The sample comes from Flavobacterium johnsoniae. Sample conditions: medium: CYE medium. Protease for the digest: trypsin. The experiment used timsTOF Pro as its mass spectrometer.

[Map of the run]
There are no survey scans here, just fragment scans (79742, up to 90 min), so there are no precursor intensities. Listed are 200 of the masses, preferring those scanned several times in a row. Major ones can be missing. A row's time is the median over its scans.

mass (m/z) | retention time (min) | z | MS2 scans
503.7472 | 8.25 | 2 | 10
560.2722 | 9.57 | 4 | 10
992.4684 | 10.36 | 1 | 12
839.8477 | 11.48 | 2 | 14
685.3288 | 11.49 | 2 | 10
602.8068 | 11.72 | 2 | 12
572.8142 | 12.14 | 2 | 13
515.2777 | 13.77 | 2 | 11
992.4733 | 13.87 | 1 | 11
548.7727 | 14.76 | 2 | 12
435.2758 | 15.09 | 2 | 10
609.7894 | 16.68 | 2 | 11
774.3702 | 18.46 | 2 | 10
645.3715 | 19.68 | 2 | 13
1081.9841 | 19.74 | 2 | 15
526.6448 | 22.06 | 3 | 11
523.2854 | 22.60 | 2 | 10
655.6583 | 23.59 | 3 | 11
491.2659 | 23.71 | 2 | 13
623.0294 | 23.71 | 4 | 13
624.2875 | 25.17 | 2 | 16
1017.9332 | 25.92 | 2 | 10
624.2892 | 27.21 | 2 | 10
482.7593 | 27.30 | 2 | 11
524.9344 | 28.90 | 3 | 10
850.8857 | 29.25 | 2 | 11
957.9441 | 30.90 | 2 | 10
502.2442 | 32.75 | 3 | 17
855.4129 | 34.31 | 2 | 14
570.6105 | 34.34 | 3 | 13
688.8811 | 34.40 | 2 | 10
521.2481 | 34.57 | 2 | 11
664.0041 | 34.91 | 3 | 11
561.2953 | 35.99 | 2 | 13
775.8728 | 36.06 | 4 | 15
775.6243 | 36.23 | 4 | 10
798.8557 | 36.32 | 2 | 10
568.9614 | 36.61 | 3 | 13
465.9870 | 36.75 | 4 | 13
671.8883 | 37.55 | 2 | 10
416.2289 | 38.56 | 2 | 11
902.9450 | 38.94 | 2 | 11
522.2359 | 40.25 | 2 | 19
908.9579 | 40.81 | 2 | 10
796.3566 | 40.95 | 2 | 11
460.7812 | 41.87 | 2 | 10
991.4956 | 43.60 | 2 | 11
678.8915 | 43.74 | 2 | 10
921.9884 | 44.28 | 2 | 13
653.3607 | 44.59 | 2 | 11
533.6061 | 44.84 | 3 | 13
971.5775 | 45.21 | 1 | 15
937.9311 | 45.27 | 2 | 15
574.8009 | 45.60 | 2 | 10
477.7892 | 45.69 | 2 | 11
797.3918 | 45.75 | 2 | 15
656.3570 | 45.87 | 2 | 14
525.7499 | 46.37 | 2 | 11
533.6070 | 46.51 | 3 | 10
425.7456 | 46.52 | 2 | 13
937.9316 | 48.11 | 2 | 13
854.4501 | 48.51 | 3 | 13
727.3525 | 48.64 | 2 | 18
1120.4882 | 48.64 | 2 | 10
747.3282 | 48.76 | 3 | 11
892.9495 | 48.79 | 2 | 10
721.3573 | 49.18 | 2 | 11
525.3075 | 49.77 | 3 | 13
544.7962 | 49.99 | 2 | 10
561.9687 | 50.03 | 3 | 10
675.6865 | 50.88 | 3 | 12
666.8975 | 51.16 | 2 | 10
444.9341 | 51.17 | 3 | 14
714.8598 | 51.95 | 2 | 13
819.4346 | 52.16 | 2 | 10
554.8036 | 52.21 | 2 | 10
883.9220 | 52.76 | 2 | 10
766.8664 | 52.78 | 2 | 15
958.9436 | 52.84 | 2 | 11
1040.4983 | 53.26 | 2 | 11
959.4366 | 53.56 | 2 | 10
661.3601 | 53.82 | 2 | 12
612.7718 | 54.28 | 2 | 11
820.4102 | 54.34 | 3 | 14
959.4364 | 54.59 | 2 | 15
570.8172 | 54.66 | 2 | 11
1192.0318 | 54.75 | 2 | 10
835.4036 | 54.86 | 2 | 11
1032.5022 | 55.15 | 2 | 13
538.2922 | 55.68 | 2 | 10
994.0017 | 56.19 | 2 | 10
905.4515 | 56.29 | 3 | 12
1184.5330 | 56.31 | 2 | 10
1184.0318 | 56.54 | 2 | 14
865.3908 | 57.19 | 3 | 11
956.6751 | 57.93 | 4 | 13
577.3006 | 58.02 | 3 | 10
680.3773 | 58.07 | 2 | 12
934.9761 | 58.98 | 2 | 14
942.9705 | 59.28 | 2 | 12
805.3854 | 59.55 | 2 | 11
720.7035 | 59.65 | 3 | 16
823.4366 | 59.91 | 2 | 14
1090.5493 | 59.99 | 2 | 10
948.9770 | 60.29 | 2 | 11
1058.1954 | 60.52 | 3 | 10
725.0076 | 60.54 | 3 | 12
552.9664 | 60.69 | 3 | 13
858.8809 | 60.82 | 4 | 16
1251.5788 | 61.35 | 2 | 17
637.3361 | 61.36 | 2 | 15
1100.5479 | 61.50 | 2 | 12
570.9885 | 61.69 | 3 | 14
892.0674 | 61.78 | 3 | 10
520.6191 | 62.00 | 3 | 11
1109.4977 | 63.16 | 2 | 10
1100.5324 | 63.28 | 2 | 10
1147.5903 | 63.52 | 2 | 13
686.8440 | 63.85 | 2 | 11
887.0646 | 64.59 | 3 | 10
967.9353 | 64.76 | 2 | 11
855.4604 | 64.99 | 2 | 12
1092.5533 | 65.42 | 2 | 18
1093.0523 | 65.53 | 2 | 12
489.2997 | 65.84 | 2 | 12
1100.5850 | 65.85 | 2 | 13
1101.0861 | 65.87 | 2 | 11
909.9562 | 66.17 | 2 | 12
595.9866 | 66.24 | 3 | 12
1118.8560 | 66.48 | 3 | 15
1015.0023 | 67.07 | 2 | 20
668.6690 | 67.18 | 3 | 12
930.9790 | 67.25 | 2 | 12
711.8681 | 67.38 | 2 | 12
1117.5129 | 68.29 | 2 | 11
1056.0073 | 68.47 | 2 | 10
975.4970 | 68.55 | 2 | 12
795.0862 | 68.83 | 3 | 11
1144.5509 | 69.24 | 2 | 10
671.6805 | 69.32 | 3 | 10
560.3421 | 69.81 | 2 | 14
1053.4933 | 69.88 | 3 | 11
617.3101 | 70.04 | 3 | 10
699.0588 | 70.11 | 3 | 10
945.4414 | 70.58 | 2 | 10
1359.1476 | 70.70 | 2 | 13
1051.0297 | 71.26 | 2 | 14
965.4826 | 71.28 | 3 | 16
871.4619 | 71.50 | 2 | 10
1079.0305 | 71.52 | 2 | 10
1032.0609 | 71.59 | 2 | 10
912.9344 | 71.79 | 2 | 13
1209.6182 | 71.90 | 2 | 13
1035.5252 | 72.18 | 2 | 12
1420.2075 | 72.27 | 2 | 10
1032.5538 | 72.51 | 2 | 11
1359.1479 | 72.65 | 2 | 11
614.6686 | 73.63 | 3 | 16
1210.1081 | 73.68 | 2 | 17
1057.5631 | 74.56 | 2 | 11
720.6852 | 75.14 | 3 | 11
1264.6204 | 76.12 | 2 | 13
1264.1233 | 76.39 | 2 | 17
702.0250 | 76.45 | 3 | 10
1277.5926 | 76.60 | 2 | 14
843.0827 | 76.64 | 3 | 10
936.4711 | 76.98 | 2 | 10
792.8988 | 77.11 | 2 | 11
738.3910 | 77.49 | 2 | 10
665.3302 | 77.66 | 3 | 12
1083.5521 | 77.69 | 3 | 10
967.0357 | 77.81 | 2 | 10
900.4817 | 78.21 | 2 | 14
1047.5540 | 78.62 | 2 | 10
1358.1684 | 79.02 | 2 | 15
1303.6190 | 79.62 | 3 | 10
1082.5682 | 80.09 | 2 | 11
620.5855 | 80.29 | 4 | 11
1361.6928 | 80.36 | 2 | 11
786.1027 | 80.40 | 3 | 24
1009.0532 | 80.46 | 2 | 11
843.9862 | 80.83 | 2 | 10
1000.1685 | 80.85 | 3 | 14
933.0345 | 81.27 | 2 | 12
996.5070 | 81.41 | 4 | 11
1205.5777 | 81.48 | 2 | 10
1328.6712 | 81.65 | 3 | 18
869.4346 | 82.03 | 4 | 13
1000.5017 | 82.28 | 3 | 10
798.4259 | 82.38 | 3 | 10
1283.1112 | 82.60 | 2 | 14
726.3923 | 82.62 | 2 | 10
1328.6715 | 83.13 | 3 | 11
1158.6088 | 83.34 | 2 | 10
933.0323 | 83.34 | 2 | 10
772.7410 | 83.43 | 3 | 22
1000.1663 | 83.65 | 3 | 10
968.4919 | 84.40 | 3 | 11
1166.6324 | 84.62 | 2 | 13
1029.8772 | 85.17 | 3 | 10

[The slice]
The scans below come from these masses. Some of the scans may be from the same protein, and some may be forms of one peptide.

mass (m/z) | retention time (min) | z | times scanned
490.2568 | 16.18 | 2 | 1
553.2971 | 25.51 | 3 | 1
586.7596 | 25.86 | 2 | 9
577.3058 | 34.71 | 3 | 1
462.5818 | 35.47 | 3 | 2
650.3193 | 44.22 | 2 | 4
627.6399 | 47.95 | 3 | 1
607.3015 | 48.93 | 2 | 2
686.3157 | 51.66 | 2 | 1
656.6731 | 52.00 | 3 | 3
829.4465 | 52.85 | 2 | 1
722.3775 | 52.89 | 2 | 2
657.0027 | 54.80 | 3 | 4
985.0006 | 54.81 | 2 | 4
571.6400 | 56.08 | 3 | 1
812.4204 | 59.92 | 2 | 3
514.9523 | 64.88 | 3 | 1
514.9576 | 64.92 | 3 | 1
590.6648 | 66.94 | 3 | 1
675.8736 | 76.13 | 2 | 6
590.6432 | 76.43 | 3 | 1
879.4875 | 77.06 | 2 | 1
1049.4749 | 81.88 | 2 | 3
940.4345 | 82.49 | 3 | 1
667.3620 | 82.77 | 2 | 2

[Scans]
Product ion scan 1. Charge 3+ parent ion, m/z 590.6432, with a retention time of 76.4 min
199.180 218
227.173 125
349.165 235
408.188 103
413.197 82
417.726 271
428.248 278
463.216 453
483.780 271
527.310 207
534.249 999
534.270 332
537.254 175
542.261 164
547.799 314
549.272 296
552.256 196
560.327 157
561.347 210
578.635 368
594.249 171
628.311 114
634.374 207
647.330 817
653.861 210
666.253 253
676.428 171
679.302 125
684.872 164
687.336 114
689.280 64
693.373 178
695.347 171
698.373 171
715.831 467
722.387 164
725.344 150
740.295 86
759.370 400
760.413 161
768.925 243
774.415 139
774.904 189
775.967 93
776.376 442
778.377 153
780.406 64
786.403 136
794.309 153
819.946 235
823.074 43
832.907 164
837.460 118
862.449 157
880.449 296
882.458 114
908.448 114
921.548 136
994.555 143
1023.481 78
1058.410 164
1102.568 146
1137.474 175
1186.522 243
Peak labels: a2 199.180, b2 227.173, y11^2+ 715.831, y7 908.448, y8 1023.481, y9 1186.522
Sequence: IIIPFYDFDDDRIK, more likely than not
Protein: Uncharacterized protein (SAMN05444388_105288, A0A1M5PA01), if the peptide is right

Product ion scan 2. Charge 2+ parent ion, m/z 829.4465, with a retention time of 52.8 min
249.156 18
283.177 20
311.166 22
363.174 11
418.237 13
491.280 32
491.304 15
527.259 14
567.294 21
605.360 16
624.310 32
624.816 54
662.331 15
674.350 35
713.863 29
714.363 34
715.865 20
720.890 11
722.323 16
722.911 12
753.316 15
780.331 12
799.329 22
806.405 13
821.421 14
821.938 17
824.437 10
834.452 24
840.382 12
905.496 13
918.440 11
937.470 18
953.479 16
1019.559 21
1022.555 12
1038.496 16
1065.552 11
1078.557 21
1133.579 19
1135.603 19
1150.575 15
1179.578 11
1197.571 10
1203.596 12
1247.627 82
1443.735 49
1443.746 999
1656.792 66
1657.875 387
Peak labels: y4 491.280, y11^2+ 567.294, y12^2+ 624.310, y14-17^2+ 713.863, y14-17^2+ 13C 714.363, b9-18 806.405, b9 824.437, y7 834.452, y8 905.496, y11 1133.579, b12-17 1150.575, y12 1247.627, y14 1443.746, precursor 1657.875
Sequence: TIPVNGGNATEIKDTK, more likely than not
Protein: Peptidase S9, prolyl oligopeptidase active site domain protein (Fjoh_0636, A5FM97), if the peptide is right

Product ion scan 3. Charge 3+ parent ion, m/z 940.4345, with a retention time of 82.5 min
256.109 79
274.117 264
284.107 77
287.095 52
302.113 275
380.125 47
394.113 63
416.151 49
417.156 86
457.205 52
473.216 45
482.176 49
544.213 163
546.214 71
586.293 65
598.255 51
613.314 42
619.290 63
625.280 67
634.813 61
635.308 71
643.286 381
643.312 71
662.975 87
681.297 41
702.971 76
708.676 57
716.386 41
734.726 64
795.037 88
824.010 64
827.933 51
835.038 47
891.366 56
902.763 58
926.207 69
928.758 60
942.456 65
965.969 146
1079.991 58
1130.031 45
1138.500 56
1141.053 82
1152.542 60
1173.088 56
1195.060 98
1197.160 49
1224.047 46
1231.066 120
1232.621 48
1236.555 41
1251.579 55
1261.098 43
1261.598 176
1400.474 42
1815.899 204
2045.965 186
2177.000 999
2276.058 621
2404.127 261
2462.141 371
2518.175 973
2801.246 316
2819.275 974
Peak labels: a2 274.117, b2-18 284.107, b2 302.113, b4 416.151, b5 544.213, b6-18 625.280, y11^2+ 634.813, b6 643.286, y17^2+ 965.969, y19-18^2+ 1079.991, y20-17^2+ 1130.031, y22^2+ 1231.066, y11-17 1251.579, y16 1815.899, y18 2045.965, y19 2177.000, y20 2276.058, y21 2404.127, y23 2518.175, precursor 2819.275
Sequence: DWGGQVMDDYLSAIDDVAKESYVDK, highly likely
Protein: Peptidase S9, prolyl oligopeptidase active site domain protein (Fjoh_0636, A5FM97)

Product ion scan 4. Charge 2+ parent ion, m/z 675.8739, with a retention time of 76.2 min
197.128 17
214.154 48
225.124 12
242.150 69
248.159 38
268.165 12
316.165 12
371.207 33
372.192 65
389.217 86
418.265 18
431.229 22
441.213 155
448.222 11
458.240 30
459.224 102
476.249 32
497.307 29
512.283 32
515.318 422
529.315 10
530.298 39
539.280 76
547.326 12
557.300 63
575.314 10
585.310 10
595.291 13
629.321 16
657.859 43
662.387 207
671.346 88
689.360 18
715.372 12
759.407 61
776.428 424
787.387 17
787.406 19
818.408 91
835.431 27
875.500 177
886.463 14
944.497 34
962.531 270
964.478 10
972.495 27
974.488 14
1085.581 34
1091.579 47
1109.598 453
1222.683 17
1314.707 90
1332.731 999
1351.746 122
Peak labels: a2 214.154, b2-17 225.124, b2 242.150, y2 248.159, internal-PGL 268.165, b3-18 371.207, b3-17 372.192, b3 389.217, y4 418.265, internal-FSVN 448.222, b4-18 458.240, b4-17 459.224, b4 476.249, y5-18 497.307, y5 515.318, a5 547.326, b5 575.314, y6 662.387, b6-18 671.346, b6 689.360, y7-17 759.407, y7 776.428, y8 875.500, y9 962.531, b9-18 972.495, b10-18 1085.581, y10-18 1091.579, y10 1109.598, y11 1222.683
Sequence: QLFSVNFPGLTK, almost certain
Protein: Peptidase S9, prolyl oligopeptidase active site domain protein (Fjoh_0636, A5FM97)

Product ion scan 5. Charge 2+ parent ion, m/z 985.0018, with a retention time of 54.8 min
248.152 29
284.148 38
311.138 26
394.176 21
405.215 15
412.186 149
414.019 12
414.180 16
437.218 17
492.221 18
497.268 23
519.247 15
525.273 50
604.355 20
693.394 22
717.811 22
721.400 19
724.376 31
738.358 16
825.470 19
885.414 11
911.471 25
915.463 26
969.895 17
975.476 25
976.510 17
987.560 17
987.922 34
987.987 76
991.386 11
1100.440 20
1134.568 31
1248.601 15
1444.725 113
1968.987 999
Peak labels: b2 311.138, b3-18 394.176, b3 412.186, b4 525.273, y5 604.355, a6 693.394, b6 721.400, y17^2+ 911.471, y11 1134.568, y12 1248.601, y14 1444.725, precursor 1968.987
Sequence: FYTIPVNGGN(deam)ATEIKDTK, more likely than not; else FYTIPVN(deam)GGNATEIKDTK, less likely
Protein: Peptidase S9, prolyl oligopeptidase active site domain protein (Fjoh_0636, A5FM97), if the peptide is right

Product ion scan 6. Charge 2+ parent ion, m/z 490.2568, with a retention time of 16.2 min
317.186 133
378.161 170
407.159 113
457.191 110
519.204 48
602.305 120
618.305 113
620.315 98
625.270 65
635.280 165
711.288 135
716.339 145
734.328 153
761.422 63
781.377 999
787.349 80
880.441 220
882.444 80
Peak labels: internal-YNE 407.159, y5 618.305, b6 734.328, y6 781.377, y7 880.441
Sequence: VVYNEEVK, almost certain
Protein: Peptidase S9, prolyl oligopeptidase active site domain protein (Fjoh_0636, A5FM97)

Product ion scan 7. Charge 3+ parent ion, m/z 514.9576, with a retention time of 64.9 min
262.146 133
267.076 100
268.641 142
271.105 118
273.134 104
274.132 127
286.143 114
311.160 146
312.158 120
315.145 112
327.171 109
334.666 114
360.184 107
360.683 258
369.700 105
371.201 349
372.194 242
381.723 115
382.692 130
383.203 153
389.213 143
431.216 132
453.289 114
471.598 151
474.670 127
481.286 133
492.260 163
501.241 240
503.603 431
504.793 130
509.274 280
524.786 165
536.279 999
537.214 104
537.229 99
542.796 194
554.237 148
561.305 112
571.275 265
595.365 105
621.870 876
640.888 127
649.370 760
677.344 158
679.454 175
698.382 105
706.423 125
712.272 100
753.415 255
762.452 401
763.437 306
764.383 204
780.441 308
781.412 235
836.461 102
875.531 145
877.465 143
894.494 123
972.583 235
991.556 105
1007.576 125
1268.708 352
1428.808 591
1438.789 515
Peak labels: y5^2+ 268.641, a2 273.134, b4^2+ 286.143, b5^2+ 334.666, y4-18 371.201, y4-17 372.194, y7^2+ 381.723, b6-17^2+ 382.692, y4 389.213, internal-NRPI 481.286, precursor-17^3+ 509.274, y5 536.279, b4-17 554.237, b4 571.275, y11^2+ 621.870, y6 649.370, a6 753.415, y7 762.452, b6-17 764.383, b6 781.412, y8 875.531, b7-17 877.465, b7 894.494, y9 972.583, b8 1007.576, y12 1428.808
Sequence: NWNRPILIFQGGK, almost certain
Protein: Peptidase S9, prolyl oligopeptidase active site domain protein (Fjoh_0636, A5FM97)

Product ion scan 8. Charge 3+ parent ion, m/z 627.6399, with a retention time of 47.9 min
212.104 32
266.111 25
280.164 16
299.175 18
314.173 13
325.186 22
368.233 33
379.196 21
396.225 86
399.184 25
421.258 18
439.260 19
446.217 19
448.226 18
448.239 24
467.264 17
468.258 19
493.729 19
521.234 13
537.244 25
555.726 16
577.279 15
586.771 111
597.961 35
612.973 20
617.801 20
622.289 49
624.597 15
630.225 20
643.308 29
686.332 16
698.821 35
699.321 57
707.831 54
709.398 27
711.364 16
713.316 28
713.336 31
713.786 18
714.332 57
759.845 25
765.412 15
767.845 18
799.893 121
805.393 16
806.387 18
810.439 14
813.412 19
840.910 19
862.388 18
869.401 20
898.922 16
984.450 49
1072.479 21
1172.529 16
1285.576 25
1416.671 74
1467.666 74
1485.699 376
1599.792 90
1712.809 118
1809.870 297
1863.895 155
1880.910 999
Peak labels: none
Sequence: unassigned

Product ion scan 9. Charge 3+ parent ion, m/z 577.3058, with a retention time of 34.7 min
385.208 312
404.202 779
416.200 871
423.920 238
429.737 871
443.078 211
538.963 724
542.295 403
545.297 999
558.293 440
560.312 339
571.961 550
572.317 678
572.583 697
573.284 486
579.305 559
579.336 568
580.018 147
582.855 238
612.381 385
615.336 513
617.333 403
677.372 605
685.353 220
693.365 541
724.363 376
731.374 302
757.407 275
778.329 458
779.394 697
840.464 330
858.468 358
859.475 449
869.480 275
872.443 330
Peak labels: y8^2+ 429.737, y15^3+ 538.963, b5 573.284, y11^2+ 579.305, y13^2+ 693.365, b7 757.407, y8-18 840.464, y8 858.468, b8 872.443
Sequence: DTKDILADKNISPDGK, highly likely
Protein: Peptidase S9, prolyl oligopeptidase active site domain protein (Fjoh_0636, A5FM97)

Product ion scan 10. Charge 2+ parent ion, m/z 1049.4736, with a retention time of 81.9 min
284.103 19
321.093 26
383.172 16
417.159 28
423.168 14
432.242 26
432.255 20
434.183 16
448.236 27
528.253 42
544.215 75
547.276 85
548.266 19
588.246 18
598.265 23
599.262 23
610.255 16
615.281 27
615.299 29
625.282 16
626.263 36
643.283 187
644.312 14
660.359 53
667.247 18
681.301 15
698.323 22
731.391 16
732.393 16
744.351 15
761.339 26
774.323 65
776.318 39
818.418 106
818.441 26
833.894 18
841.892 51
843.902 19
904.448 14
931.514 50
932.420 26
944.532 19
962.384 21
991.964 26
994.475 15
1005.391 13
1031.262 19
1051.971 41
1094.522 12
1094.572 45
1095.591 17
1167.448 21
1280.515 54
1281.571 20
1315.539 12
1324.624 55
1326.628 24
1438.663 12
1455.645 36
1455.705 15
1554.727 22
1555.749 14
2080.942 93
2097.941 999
Relative to scan 3, the neutral mass is about 721.35 Da lighter. The peaks in common include scan 3's b5 and b6. Moved by the same mass: scan 3's y16 to 1094.572 (y10 here), y18 to 1324.624 (y12 here), y19 to 1455.645 (y13 here), y20 to 1554.727 (y14 here).
Peak labels: b2-18 284.103, y4 432.242, b5 544.215, y5 547.276, b6-18 625.282, b6-17 626.263, b6 643.283, y6 660.359, y7 731.391, b7 774.323, y8 818.418, y15^2+ 841.892, y9 931.514, y18^2+ 991.964, y10 1094.572, b10 1167.448, b11 1280.515, y12 1324.624, y13-17 1438.663, y13 1455.645, y14 1554.727, precursor 2097.941
Sequence: DWGGQVMDDYLSAIDDVAK, almost certain
Protein: Peptidase S9, prolyl oligopeptidase active site domain protein (Fjoh_0636, A5FM97)

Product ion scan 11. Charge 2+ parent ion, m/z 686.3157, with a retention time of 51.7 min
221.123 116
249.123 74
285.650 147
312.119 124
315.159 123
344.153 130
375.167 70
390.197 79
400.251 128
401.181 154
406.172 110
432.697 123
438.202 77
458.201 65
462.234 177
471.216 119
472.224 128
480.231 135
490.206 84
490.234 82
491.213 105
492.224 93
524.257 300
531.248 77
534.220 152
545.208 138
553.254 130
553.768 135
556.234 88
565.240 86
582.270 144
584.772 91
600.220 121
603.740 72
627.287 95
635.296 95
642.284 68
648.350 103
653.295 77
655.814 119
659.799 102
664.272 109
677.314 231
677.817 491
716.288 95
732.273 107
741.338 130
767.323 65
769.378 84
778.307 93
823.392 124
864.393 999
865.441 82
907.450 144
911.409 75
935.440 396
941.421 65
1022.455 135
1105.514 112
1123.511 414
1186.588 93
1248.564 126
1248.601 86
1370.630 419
Peak labels: a2 221.123, b2 249.123, y5-18^2+ 375.167, y6^2+ 432.697, b5-18 490.234, y3 524.257, y9-18^2+ 553.254, y10-17^2+ 627.287, y4-18 635.296, y4 653.295, precursor-18^2+ 677.314, precursor-17^2+ 677.817, y6 864.393, y7 935.440, y8 1022.455, y9-18 1105.514, y9 1123.511
Sequence: TFTSAPNEWYR, almost certain
Protein: Trehalose utilisation (SAMN05444388_10434, A0A1M5M3B7)

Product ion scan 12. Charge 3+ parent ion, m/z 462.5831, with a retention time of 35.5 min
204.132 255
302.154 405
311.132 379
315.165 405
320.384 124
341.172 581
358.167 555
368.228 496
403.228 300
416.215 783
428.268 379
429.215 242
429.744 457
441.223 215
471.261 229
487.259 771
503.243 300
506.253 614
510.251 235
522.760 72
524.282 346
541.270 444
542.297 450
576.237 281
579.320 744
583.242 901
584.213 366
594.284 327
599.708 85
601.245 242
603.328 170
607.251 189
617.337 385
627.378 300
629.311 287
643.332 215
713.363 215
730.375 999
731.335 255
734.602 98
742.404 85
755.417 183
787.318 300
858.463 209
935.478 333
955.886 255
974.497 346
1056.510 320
Against scan 9, the neutral mass is about 344.17 Da lighter. The peaks in common include scan 9's y8, y8^2+ and y11^2+.
Peak labels: y2 204.132, internal-ADK 315.165, y4 416.215, y8^2+ 429.744, internal-DKNI 471.261, y9^2+ 487.259, y5 503.243, b5-18 510.251, y10^2+ 522.760, y11^2+ 579.320, y7 730.375, y8 858.463
Sequence: DILADKNISPDGK, almost certain
Protein: Peptidase S9, prolyl oligopeptidase active site domain protein (Fjoh_0636, A5FM97)

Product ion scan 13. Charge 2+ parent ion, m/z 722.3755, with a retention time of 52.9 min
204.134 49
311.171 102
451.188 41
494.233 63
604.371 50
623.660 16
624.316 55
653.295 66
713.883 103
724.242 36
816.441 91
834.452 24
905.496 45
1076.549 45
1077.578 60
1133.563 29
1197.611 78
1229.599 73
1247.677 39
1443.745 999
Peak labels: b3 311.171, y5 604.371, y12^2+ 624.316, y7-18 816.441, y7 834.452, y8 905.496, y10 1076.549, y11 1133.563, y12-18 1229.599, precursor 1443.745
Sequence: PVNGGNATEIKDTK, highly likely
Protein: Peptidase S9, prolyl oligopeptidase active site domain protein (Fjoh_0636, A5FM97)

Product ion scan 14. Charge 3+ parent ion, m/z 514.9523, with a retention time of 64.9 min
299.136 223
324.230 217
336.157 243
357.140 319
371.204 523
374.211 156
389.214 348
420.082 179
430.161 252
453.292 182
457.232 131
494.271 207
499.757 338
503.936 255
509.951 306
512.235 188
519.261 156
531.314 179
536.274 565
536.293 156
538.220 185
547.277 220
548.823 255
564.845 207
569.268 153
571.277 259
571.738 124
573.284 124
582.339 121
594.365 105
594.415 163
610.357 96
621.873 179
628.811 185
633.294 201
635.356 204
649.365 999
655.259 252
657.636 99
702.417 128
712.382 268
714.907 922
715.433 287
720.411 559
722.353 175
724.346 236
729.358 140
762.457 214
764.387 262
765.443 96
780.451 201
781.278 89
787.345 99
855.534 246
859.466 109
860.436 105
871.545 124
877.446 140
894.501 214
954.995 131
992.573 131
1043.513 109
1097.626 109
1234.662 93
Same precursor as scan 7 and at about the same time. Recurring here: scan 7's b4, b7, y4, y5, y6, y7 and y11^2+.
Peak labels: internal-PIL 324.230, y4-18 371.204, y4 389.214, internal-WNR 457.232, y5-17 519.261, y5 536.274, y10^2+ 564.845, b4 571.277, y11^2+ 621.873, y6 649.365, y12^2+ 714.907, y7 762.457, b6-17 764.387, b7 894.501
Sequence: NWNRPILIFQGGK, highly likely
Protein: Peptidase S9, prolyl oligopeptidase active site domain protein (Fjoh_0636, A5FM97)

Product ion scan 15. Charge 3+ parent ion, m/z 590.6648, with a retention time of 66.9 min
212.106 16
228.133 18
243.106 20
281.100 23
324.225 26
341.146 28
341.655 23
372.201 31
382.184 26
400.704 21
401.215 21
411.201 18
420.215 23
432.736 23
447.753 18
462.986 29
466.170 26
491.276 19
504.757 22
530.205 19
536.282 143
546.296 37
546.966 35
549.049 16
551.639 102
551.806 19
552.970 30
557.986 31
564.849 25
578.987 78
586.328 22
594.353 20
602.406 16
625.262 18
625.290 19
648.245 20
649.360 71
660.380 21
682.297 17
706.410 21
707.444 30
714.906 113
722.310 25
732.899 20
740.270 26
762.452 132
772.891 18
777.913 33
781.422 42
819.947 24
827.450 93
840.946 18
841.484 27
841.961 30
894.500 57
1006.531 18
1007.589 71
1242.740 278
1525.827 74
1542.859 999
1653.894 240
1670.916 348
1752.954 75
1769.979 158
Relative to scan 7, this peptide measures about 227.12 Da heavier. The peaks in common include scan 7's y5, y6 and y7.
Peak labels: b2 228.133, y5 536.282, y10^2+ 564.849, b5-17 625.262, y6 649.360, y12-17^2+ 706.410, y12^2+ 714.906, y7 762.452, y14-17^2+ 827.450, y11 1242.740, y13-17 1525.827, y13 1542.859, y14-17 1653.894, y14 1670.916, precursor 1769.979
Sequence: VQNWNRPILIFQGGK, almost certain
Protein: Peptidase S9, prolyl oligopeptidase active site domain protein (Fjoh_0636, A5FM97)

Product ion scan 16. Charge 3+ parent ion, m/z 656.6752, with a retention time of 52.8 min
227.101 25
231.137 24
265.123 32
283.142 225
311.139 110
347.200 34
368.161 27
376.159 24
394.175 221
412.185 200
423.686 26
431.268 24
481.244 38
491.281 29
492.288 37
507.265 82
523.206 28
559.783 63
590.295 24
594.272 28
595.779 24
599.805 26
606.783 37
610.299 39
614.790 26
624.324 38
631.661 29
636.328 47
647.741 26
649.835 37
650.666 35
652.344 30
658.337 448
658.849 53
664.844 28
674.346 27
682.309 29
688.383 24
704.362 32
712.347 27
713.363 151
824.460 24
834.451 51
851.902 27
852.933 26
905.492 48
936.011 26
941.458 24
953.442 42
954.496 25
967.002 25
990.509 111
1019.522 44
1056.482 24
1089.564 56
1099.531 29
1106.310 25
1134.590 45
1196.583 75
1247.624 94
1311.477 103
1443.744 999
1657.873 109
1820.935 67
Peak labels: y2-17 231.137, a2 283.142, b2 311.139, b3-18 394.175, b3 412.185, y4 491.281, b4-18 507.265, precursor-18^3+ 650.666, y13-18^2+ 664.844, y14-18^2+ 713.363, y7 834.451, y8 905.492, y9 1019.522, y12 1247.624, y14 1443.744, y16 1657.873, y17 1820.935
Sequence: FYTIPVNGGNATEIKDTK, almost certain
Protein: Peptidase S9, prolyl oligopeptidase active site domain protein (Fjoh_0636, A5FM97)

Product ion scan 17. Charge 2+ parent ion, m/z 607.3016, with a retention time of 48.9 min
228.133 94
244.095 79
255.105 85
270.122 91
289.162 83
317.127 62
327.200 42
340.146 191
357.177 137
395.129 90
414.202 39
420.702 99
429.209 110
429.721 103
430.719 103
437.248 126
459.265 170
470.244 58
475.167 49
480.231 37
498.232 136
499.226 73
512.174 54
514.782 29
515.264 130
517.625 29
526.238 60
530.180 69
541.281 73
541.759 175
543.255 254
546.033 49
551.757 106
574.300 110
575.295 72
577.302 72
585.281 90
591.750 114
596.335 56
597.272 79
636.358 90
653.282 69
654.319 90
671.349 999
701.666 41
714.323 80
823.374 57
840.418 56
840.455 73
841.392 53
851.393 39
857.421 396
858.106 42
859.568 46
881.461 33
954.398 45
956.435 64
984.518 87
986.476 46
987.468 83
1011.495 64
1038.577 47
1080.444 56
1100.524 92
Peak labels: b2 228.133, y2 289.162, b3-17 340.146, b3 357.177, y7-17^2+ 420.702, y7^2+ 429.209, y4 459.265, a4 515.264, b4-17 526.238, y9-18^2+ 541.759, b4 543.255, y5 574.300, y6-17 654.319, y6 671.349, y7 857.421, y8 986.476, y9 1100.524
Sequence: LNEWPDGLNR, almost certain
Protein: Proline iminopeptidase (fpaP, A5FIF5)

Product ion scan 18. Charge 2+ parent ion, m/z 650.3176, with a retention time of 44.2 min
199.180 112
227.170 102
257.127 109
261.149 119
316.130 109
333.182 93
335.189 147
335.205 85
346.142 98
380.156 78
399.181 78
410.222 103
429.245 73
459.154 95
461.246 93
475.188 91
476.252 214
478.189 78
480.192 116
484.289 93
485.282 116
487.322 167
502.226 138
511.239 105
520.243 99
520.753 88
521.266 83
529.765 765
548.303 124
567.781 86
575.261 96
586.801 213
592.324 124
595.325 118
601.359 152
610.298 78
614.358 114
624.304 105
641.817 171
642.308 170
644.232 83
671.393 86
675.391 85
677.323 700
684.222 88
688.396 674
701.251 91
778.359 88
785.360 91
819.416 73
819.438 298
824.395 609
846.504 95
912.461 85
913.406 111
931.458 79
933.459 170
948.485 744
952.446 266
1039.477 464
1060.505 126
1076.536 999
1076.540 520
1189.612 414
Peak labels: y3 333.182, y5 461.246, b4 476.252, y10-18^2+ 511.239, y10^2+ 520.243, y11-18^2+ 567.781, precursor-17^2+ 641.817, y7 677.323, y8 824.395, y9 952.446, y10 1039.477
Sequence: FLSQFSEGASAR, almost certain
Protein: Acyl-CoA reductase (Fjoh_2463, A5FH29)

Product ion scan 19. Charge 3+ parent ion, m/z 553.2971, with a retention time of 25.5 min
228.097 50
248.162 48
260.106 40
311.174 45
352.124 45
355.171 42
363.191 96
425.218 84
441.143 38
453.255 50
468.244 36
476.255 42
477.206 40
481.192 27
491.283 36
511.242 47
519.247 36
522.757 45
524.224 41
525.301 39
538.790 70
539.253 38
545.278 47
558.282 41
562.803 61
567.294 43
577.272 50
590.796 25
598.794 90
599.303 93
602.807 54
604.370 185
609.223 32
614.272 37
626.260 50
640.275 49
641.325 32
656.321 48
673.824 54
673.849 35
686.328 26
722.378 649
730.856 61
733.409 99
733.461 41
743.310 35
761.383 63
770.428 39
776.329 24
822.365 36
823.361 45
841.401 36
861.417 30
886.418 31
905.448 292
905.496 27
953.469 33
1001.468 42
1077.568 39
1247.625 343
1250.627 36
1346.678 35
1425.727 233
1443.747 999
Compared with scan 13, the neutral mass is about 214.13 Da heavier. The peaks in common include scan 13's y5 and y8. Moved by the same mass: that scan's b3 to 525.301 (b5 here).
Peak labels: y2 248.162, internal-PVN 311.174, y3 363.191, internal-PVNGG 425.218, y8^2+ 453.255, y4 491.283, b5 525.301, y10^2+ 538.790, y11-18^2+ 558.282, y11^2+ 567.294, y5 604.370, y13^2+ 673.849, y14^2+ 722.378, y6 733.409, y8 905.496, y12 1247.625, y13 1346.678, y14-18 1425.727, y14 1443.747
Sequence: TIPVNGGNATEIKDTK, almost certain
Protein: Peptidase S9, prolyl oligopeptidase active site domain protein (Fjoh_0636, A5FM97)

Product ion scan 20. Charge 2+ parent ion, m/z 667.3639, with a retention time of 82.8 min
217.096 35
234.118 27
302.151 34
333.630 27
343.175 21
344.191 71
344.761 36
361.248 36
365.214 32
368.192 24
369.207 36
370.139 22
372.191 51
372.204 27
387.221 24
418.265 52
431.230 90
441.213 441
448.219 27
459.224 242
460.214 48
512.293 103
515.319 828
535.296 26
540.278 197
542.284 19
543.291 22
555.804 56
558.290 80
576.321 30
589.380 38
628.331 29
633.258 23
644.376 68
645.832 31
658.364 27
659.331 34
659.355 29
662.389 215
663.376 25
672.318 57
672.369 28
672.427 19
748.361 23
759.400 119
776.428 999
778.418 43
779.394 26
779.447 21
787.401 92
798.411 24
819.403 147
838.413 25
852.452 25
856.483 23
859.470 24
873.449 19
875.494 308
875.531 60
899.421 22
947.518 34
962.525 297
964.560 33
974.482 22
Relative to scan 4, this peptide measures about 17.02 Da lighter. Shared peaks include that scan's y4, y5, y6, y7, y8 and y9. Moved by the same mass: that scan's b3 to 372.191, b4 to 459.224, b5 to 558.290.
Peak labels: internal-FPG 302.151, a3 344.191, y3 361.248, b3 372.191, y4 418.265, a4 431.230, b4-18 441.213, internal-FSVN 448.219, b4 459.224, y5 515.319, b5-18 540.278, b5 558.290, y6-18 644.376, precursor-18^2+ 658.364, y6 662.389, y7-17 759.400, y7 776.428, b7 819.403, y8 875.494, b8-17 899.421, y9 962.525
Sequence: (pyro)-QLFSVNFPGLTK, almost certain
Protein: Peptidase S9, prolyl oligopeptidase active site domain protein (Fjoh_0636, A5FM97)

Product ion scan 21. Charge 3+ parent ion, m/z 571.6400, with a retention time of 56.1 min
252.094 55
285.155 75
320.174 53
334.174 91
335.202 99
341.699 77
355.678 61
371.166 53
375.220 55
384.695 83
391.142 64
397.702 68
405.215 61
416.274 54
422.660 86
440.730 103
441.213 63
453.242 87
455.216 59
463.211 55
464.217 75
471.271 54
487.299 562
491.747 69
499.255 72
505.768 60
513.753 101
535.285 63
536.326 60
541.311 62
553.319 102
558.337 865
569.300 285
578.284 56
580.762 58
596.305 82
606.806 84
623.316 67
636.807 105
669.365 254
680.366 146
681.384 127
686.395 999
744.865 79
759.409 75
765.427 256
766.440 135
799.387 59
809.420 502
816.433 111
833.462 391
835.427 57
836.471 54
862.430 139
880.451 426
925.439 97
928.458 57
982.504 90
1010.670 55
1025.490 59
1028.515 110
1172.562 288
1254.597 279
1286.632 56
Peak labels: internal-GQGQ 371.166, y4 487.299, b6-17 535.285, y5-17 541.311, y5 558.337, y6-17 669.365, b7 680.366, y6 686.395, b8 809.420, y7-17 816.433, y7 833.462, b9 880.451
Sequence: VPIGQGQEAFQAAQLR, highly likely
Protein: Peptidase S9, prolyl oligopeptidase active site domain protein (Fjoh_0636, A5FM97)

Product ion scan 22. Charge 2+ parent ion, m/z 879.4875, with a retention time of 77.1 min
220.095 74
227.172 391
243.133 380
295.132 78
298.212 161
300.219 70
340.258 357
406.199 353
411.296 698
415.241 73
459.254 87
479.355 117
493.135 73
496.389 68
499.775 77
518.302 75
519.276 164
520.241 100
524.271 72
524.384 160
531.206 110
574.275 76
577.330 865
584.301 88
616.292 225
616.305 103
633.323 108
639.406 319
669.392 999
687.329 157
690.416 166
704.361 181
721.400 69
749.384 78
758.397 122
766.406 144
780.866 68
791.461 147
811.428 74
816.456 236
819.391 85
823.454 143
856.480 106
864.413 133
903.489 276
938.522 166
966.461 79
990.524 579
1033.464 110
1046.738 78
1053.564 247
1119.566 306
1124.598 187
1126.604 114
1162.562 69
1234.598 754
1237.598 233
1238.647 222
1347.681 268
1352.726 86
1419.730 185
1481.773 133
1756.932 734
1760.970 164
Peak labels: b2 227.172, internal-LLA 298.212, b3 340.258, b4 411.296, y5 459.254, a5 496.389, b5 524.384, b6 639.406, y7 669.392, y15^2+ 766.406, y8 816.456, y9 903.489, y10 990.524, y11 1119.566, y12 1234.598, y13 1347.681
Sequence: ILLAIDESSFPLGTGPK, almost certain
Protein: Trehalose utilisation (SAMN05444388_10434, A0A1M5M3B7)

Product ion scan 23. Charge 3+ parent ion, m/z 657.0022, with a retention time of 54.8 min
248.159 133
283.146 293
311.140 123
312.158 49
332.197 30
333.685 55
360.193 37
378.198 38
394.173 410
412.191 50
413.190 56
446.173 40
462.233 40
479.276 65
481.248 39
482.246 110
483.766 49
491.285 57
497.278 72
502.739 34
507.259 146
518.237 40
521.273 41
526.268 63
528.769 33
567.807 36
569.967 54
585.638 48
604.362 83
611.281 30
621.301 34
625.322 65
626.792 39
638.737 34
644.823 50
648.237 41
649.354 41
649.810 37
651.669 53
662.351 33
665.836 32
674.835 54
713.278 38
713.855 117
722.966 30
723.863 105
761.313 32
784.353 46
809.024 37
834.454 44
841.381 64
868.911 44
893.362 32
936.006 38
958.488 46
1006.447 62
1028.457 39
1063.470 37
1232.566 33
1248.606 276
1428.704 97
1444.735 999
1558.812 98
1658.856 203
Relative to scan 16, the neutral mass is about 0.98 Da heavier. Shared peaks include scan 16's b2, b3, y4 and y7. Shifted by that mass: that scan's y12 to 1248.606, y14 to 1444.735, y16 to 1658.856.
Peak labels: y2 248.159, a2 283.146, b2 311.140, internal-PVN(deam) 312.158, b3-18 394.173, b3 412.191, y4 491.285, b4-18 507.259, y5 604.362, y13-17^2+ 665.836, y14-18^2+ 713.855, y7 834.454, y12 1248.606, y14 1444.735, y16 1658.856
Sequence: FYTIPVN(deam)GGNATEIKDTK, more likely than not; else FYTIPVNGGN(deam)ATEIKDTK, less likely
Protein: Peptidase S9, prolyl oligopeptidase active site domain protein (Fjoh_0636, A5FM97)

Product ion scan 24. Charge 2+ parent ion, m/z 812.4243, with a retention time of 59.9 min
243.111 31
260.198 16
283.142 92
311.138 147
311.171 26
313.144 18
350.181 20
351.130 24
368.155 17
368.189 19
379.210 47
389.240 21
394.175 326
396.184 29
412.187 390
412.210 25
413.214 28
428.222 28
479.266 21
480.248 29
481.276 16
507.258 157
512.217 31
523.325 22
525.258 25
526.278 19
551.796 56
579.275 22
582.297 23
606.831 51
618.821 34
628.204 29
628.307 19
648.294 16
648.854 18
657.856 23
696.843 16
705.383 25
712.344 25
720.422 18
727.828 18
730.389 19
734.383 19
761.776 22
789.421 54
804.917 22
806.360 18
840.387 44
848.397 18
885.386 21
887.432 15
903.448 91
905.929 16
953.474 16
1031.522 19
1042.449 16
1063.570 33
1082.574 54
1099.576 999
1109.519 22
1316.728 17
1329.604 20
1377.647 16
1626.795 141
Relative to scan 16, the neutral mass is about 344.17 Da lighter. The peaks in common include scan 16's b2 and b3. Shifted by that mass: scan 16's y12 to 903.448 (y9 here), y14 to 1099.576 (y11 here).
Peak labels: internal-GNA 243.111, y2 260.198, a2 283.142, b2 311.138, internal-PVN 311.171, y3 389.240, b3-18 394.175, b3 412.187, b4-18 507.258, y12^2+ 606.831, y13-17^2+ 648.854, y14-17^2+ 730.389, y8 789.421, y9 903.448, y11 1099.576
Sequence: FYTIPVNGGNATEIK, almost certain
Protein: Peptidase S9, prolyl oligopeptidase active site domain protein (Fjoh_0636, A5FM97)

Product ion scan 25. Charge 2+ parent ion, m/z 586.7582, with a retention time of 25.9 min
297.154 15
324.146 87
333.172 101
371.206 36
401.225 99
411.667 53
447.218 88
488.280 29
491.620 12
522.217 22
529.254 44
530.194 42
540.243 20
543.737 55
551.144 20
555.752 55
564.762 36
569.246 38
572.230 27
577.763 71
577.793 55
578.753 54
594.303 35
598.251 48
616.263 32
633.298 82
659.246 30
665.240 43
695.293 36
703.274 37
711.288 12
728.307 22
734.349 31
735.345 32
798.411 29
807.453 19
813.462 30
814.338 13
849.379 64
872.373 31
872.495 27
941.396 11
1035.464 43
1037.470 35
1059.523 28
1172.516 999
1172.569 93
Peak labels: b2 324.146, y3 333.172, b6-18^2+ 411.667, y4 447.218, b4-18 522.217, precursor-18^2+ 577.763, y5-17 616.263, y5 633.298, y6 734.349, y7 849.379, y8 1035.464, precursor 1172.516
Sequence: HWDTWNEGK, almost certain
Protein: Peptidase S9, prolyl oligopeptidase active site domain protein (Fjoh_0636, A5FM97)

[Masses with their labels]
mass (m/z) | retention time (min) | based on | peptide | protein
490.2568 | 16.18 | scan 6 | VVYNEEVK | Peptidase S9, prolyl oligopeptidase active site domain protein (A5FM97)
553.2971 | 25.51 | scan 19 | TIPVNGGNATEIKDTK | Peptidase S9, prolyl oligopeptidase active site domain protein (A5FM97)
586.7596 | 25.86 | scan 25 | HWDTWNEGK | Peptidase S9, prolyl oligopeptidase active site domain protein (A5FM97)
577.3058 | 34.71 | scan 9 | DTKDILADKNISPDGK | Peptidase S9, prolyl oligopeptidase active site domain protein (A5FM97)
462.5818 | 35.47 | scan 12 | DILADKNISPDGK | Peptidase S9, prolyl oligopeptidase active site domain protein (A5FM97)
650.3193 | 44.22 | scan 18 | FLSQFSEGASAR | Acyl-CoA reductase (A5FH29)
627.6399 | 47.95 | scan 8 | unknown | -
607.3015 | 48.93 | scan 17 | LNEWPDGLNR | fpaP
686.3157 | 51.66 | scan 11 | TFTSAPNEWYR | Trehalose utilisation (A0A1M5M3B7)
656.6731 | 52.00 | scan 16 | FYTIPVNGGNATEIKDTK | Peptidase S9, prolyl oligopeptidase active site domain protein (A5FM97)
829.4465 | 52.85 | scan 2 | TIPVNGGNATEIKDTK (uncertain) | Peptidase S9, prolyl oligopeptidase active site domain protein (A5FM97), if the peptide is right
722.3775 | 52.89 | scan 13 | PVNGGNATEIKDTK | Peptidase S9, prolyl oligopeptidase active site domain protein (A5FM97)
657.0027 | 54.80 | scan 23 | FYTIPVN(deam)GGNATEIKDTK (site uncertain) | Peptidase S9, prolyl oligopeptidase active site domain protein (A5FM97)
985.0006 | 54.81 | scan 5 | FYTIPVNGGN(deam)ATEIKDTK (uncertain) | Peptidase S9, prolyl oligopeptidase active site domain protein (A5FM97), if the peptide is right
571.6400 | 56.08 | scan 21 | VPIGQGQEAFQAAQLR | Peptidase S9, prolyl oligopeptidase active site domain protein (A5FM97)
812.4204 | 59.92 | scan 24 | FYTIPVNGGNATEIK | Peptidase S9, prolyl oligopeptidase active site domain protein (A5FM97)
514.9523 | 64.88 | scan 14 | NWNRPILIFQGGK | Peptidase S9, prolyl oligopeptidase active site domain protein (A5FM97)
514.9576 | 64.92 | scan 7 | NWNRPILIFQGGK | Peptidase S9, prolyl oligopeptidase active site domain protein (A5FM97)
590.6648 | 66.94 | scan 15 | VQNWNRPILIFQGGK | Peptidase S9, prolyl oligopeptidase active site domain protein (A5FM97)
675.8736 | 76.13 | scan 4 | QLFSVNFPGLTK | Peptidase S9, prolyl oligopeptidase active site domain protein (A5FM97)
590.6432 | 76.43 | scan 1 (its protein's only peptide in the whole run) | IIIPFYDFDDDRIK (uncertain) | Uncharacterized protein (A0A1M5PA01), if the peptide is right (rests on one peptide)
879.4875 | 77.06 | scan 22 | ILLAIDESSFPLGTGPK | Trehalose utilisation (A0A1M5M3B7)
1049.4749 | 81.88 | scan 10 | DWGGQVMDDYLSAIDDVAK | Peptidase S9, prolyl oligopeptidase active site domain protein (A5FM97)
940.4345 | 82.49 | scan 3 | DWGGQVMDDYLSAIDDVAKESYVDK | Peptidase S9, prolyl oligopeptidase active site domain protein (A5FM97)
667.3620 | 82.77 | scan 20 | (pyro)-QLFSVNFPGLTK | Peptidase S9, prolyl oligopeptidase active site domain protein (A5FM97)

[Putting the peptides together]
- Scans 3, 4, 6, 7, 9, 10, 12, 13, 14, 15, 16, 19, 20, 21, 23, 24 and 25: 14 peptides of Peptidase S9, prolyl oligopeptidase active site domain protein (Fjoh_0636, A5FM97). These scans cover residues 63-93, 95-102, 130-138, 295-306, 459-483, 563-577 and 581-596 of its 633 residues. Scans 2 and 5 may belong here too.
- Scans 11 and 22: 2 peptides of Trehalose utilisation (SAMN05444388_10434, A0A1M5M3B7). These scans cover residues 178-188 and 201-217 of its 285 residues.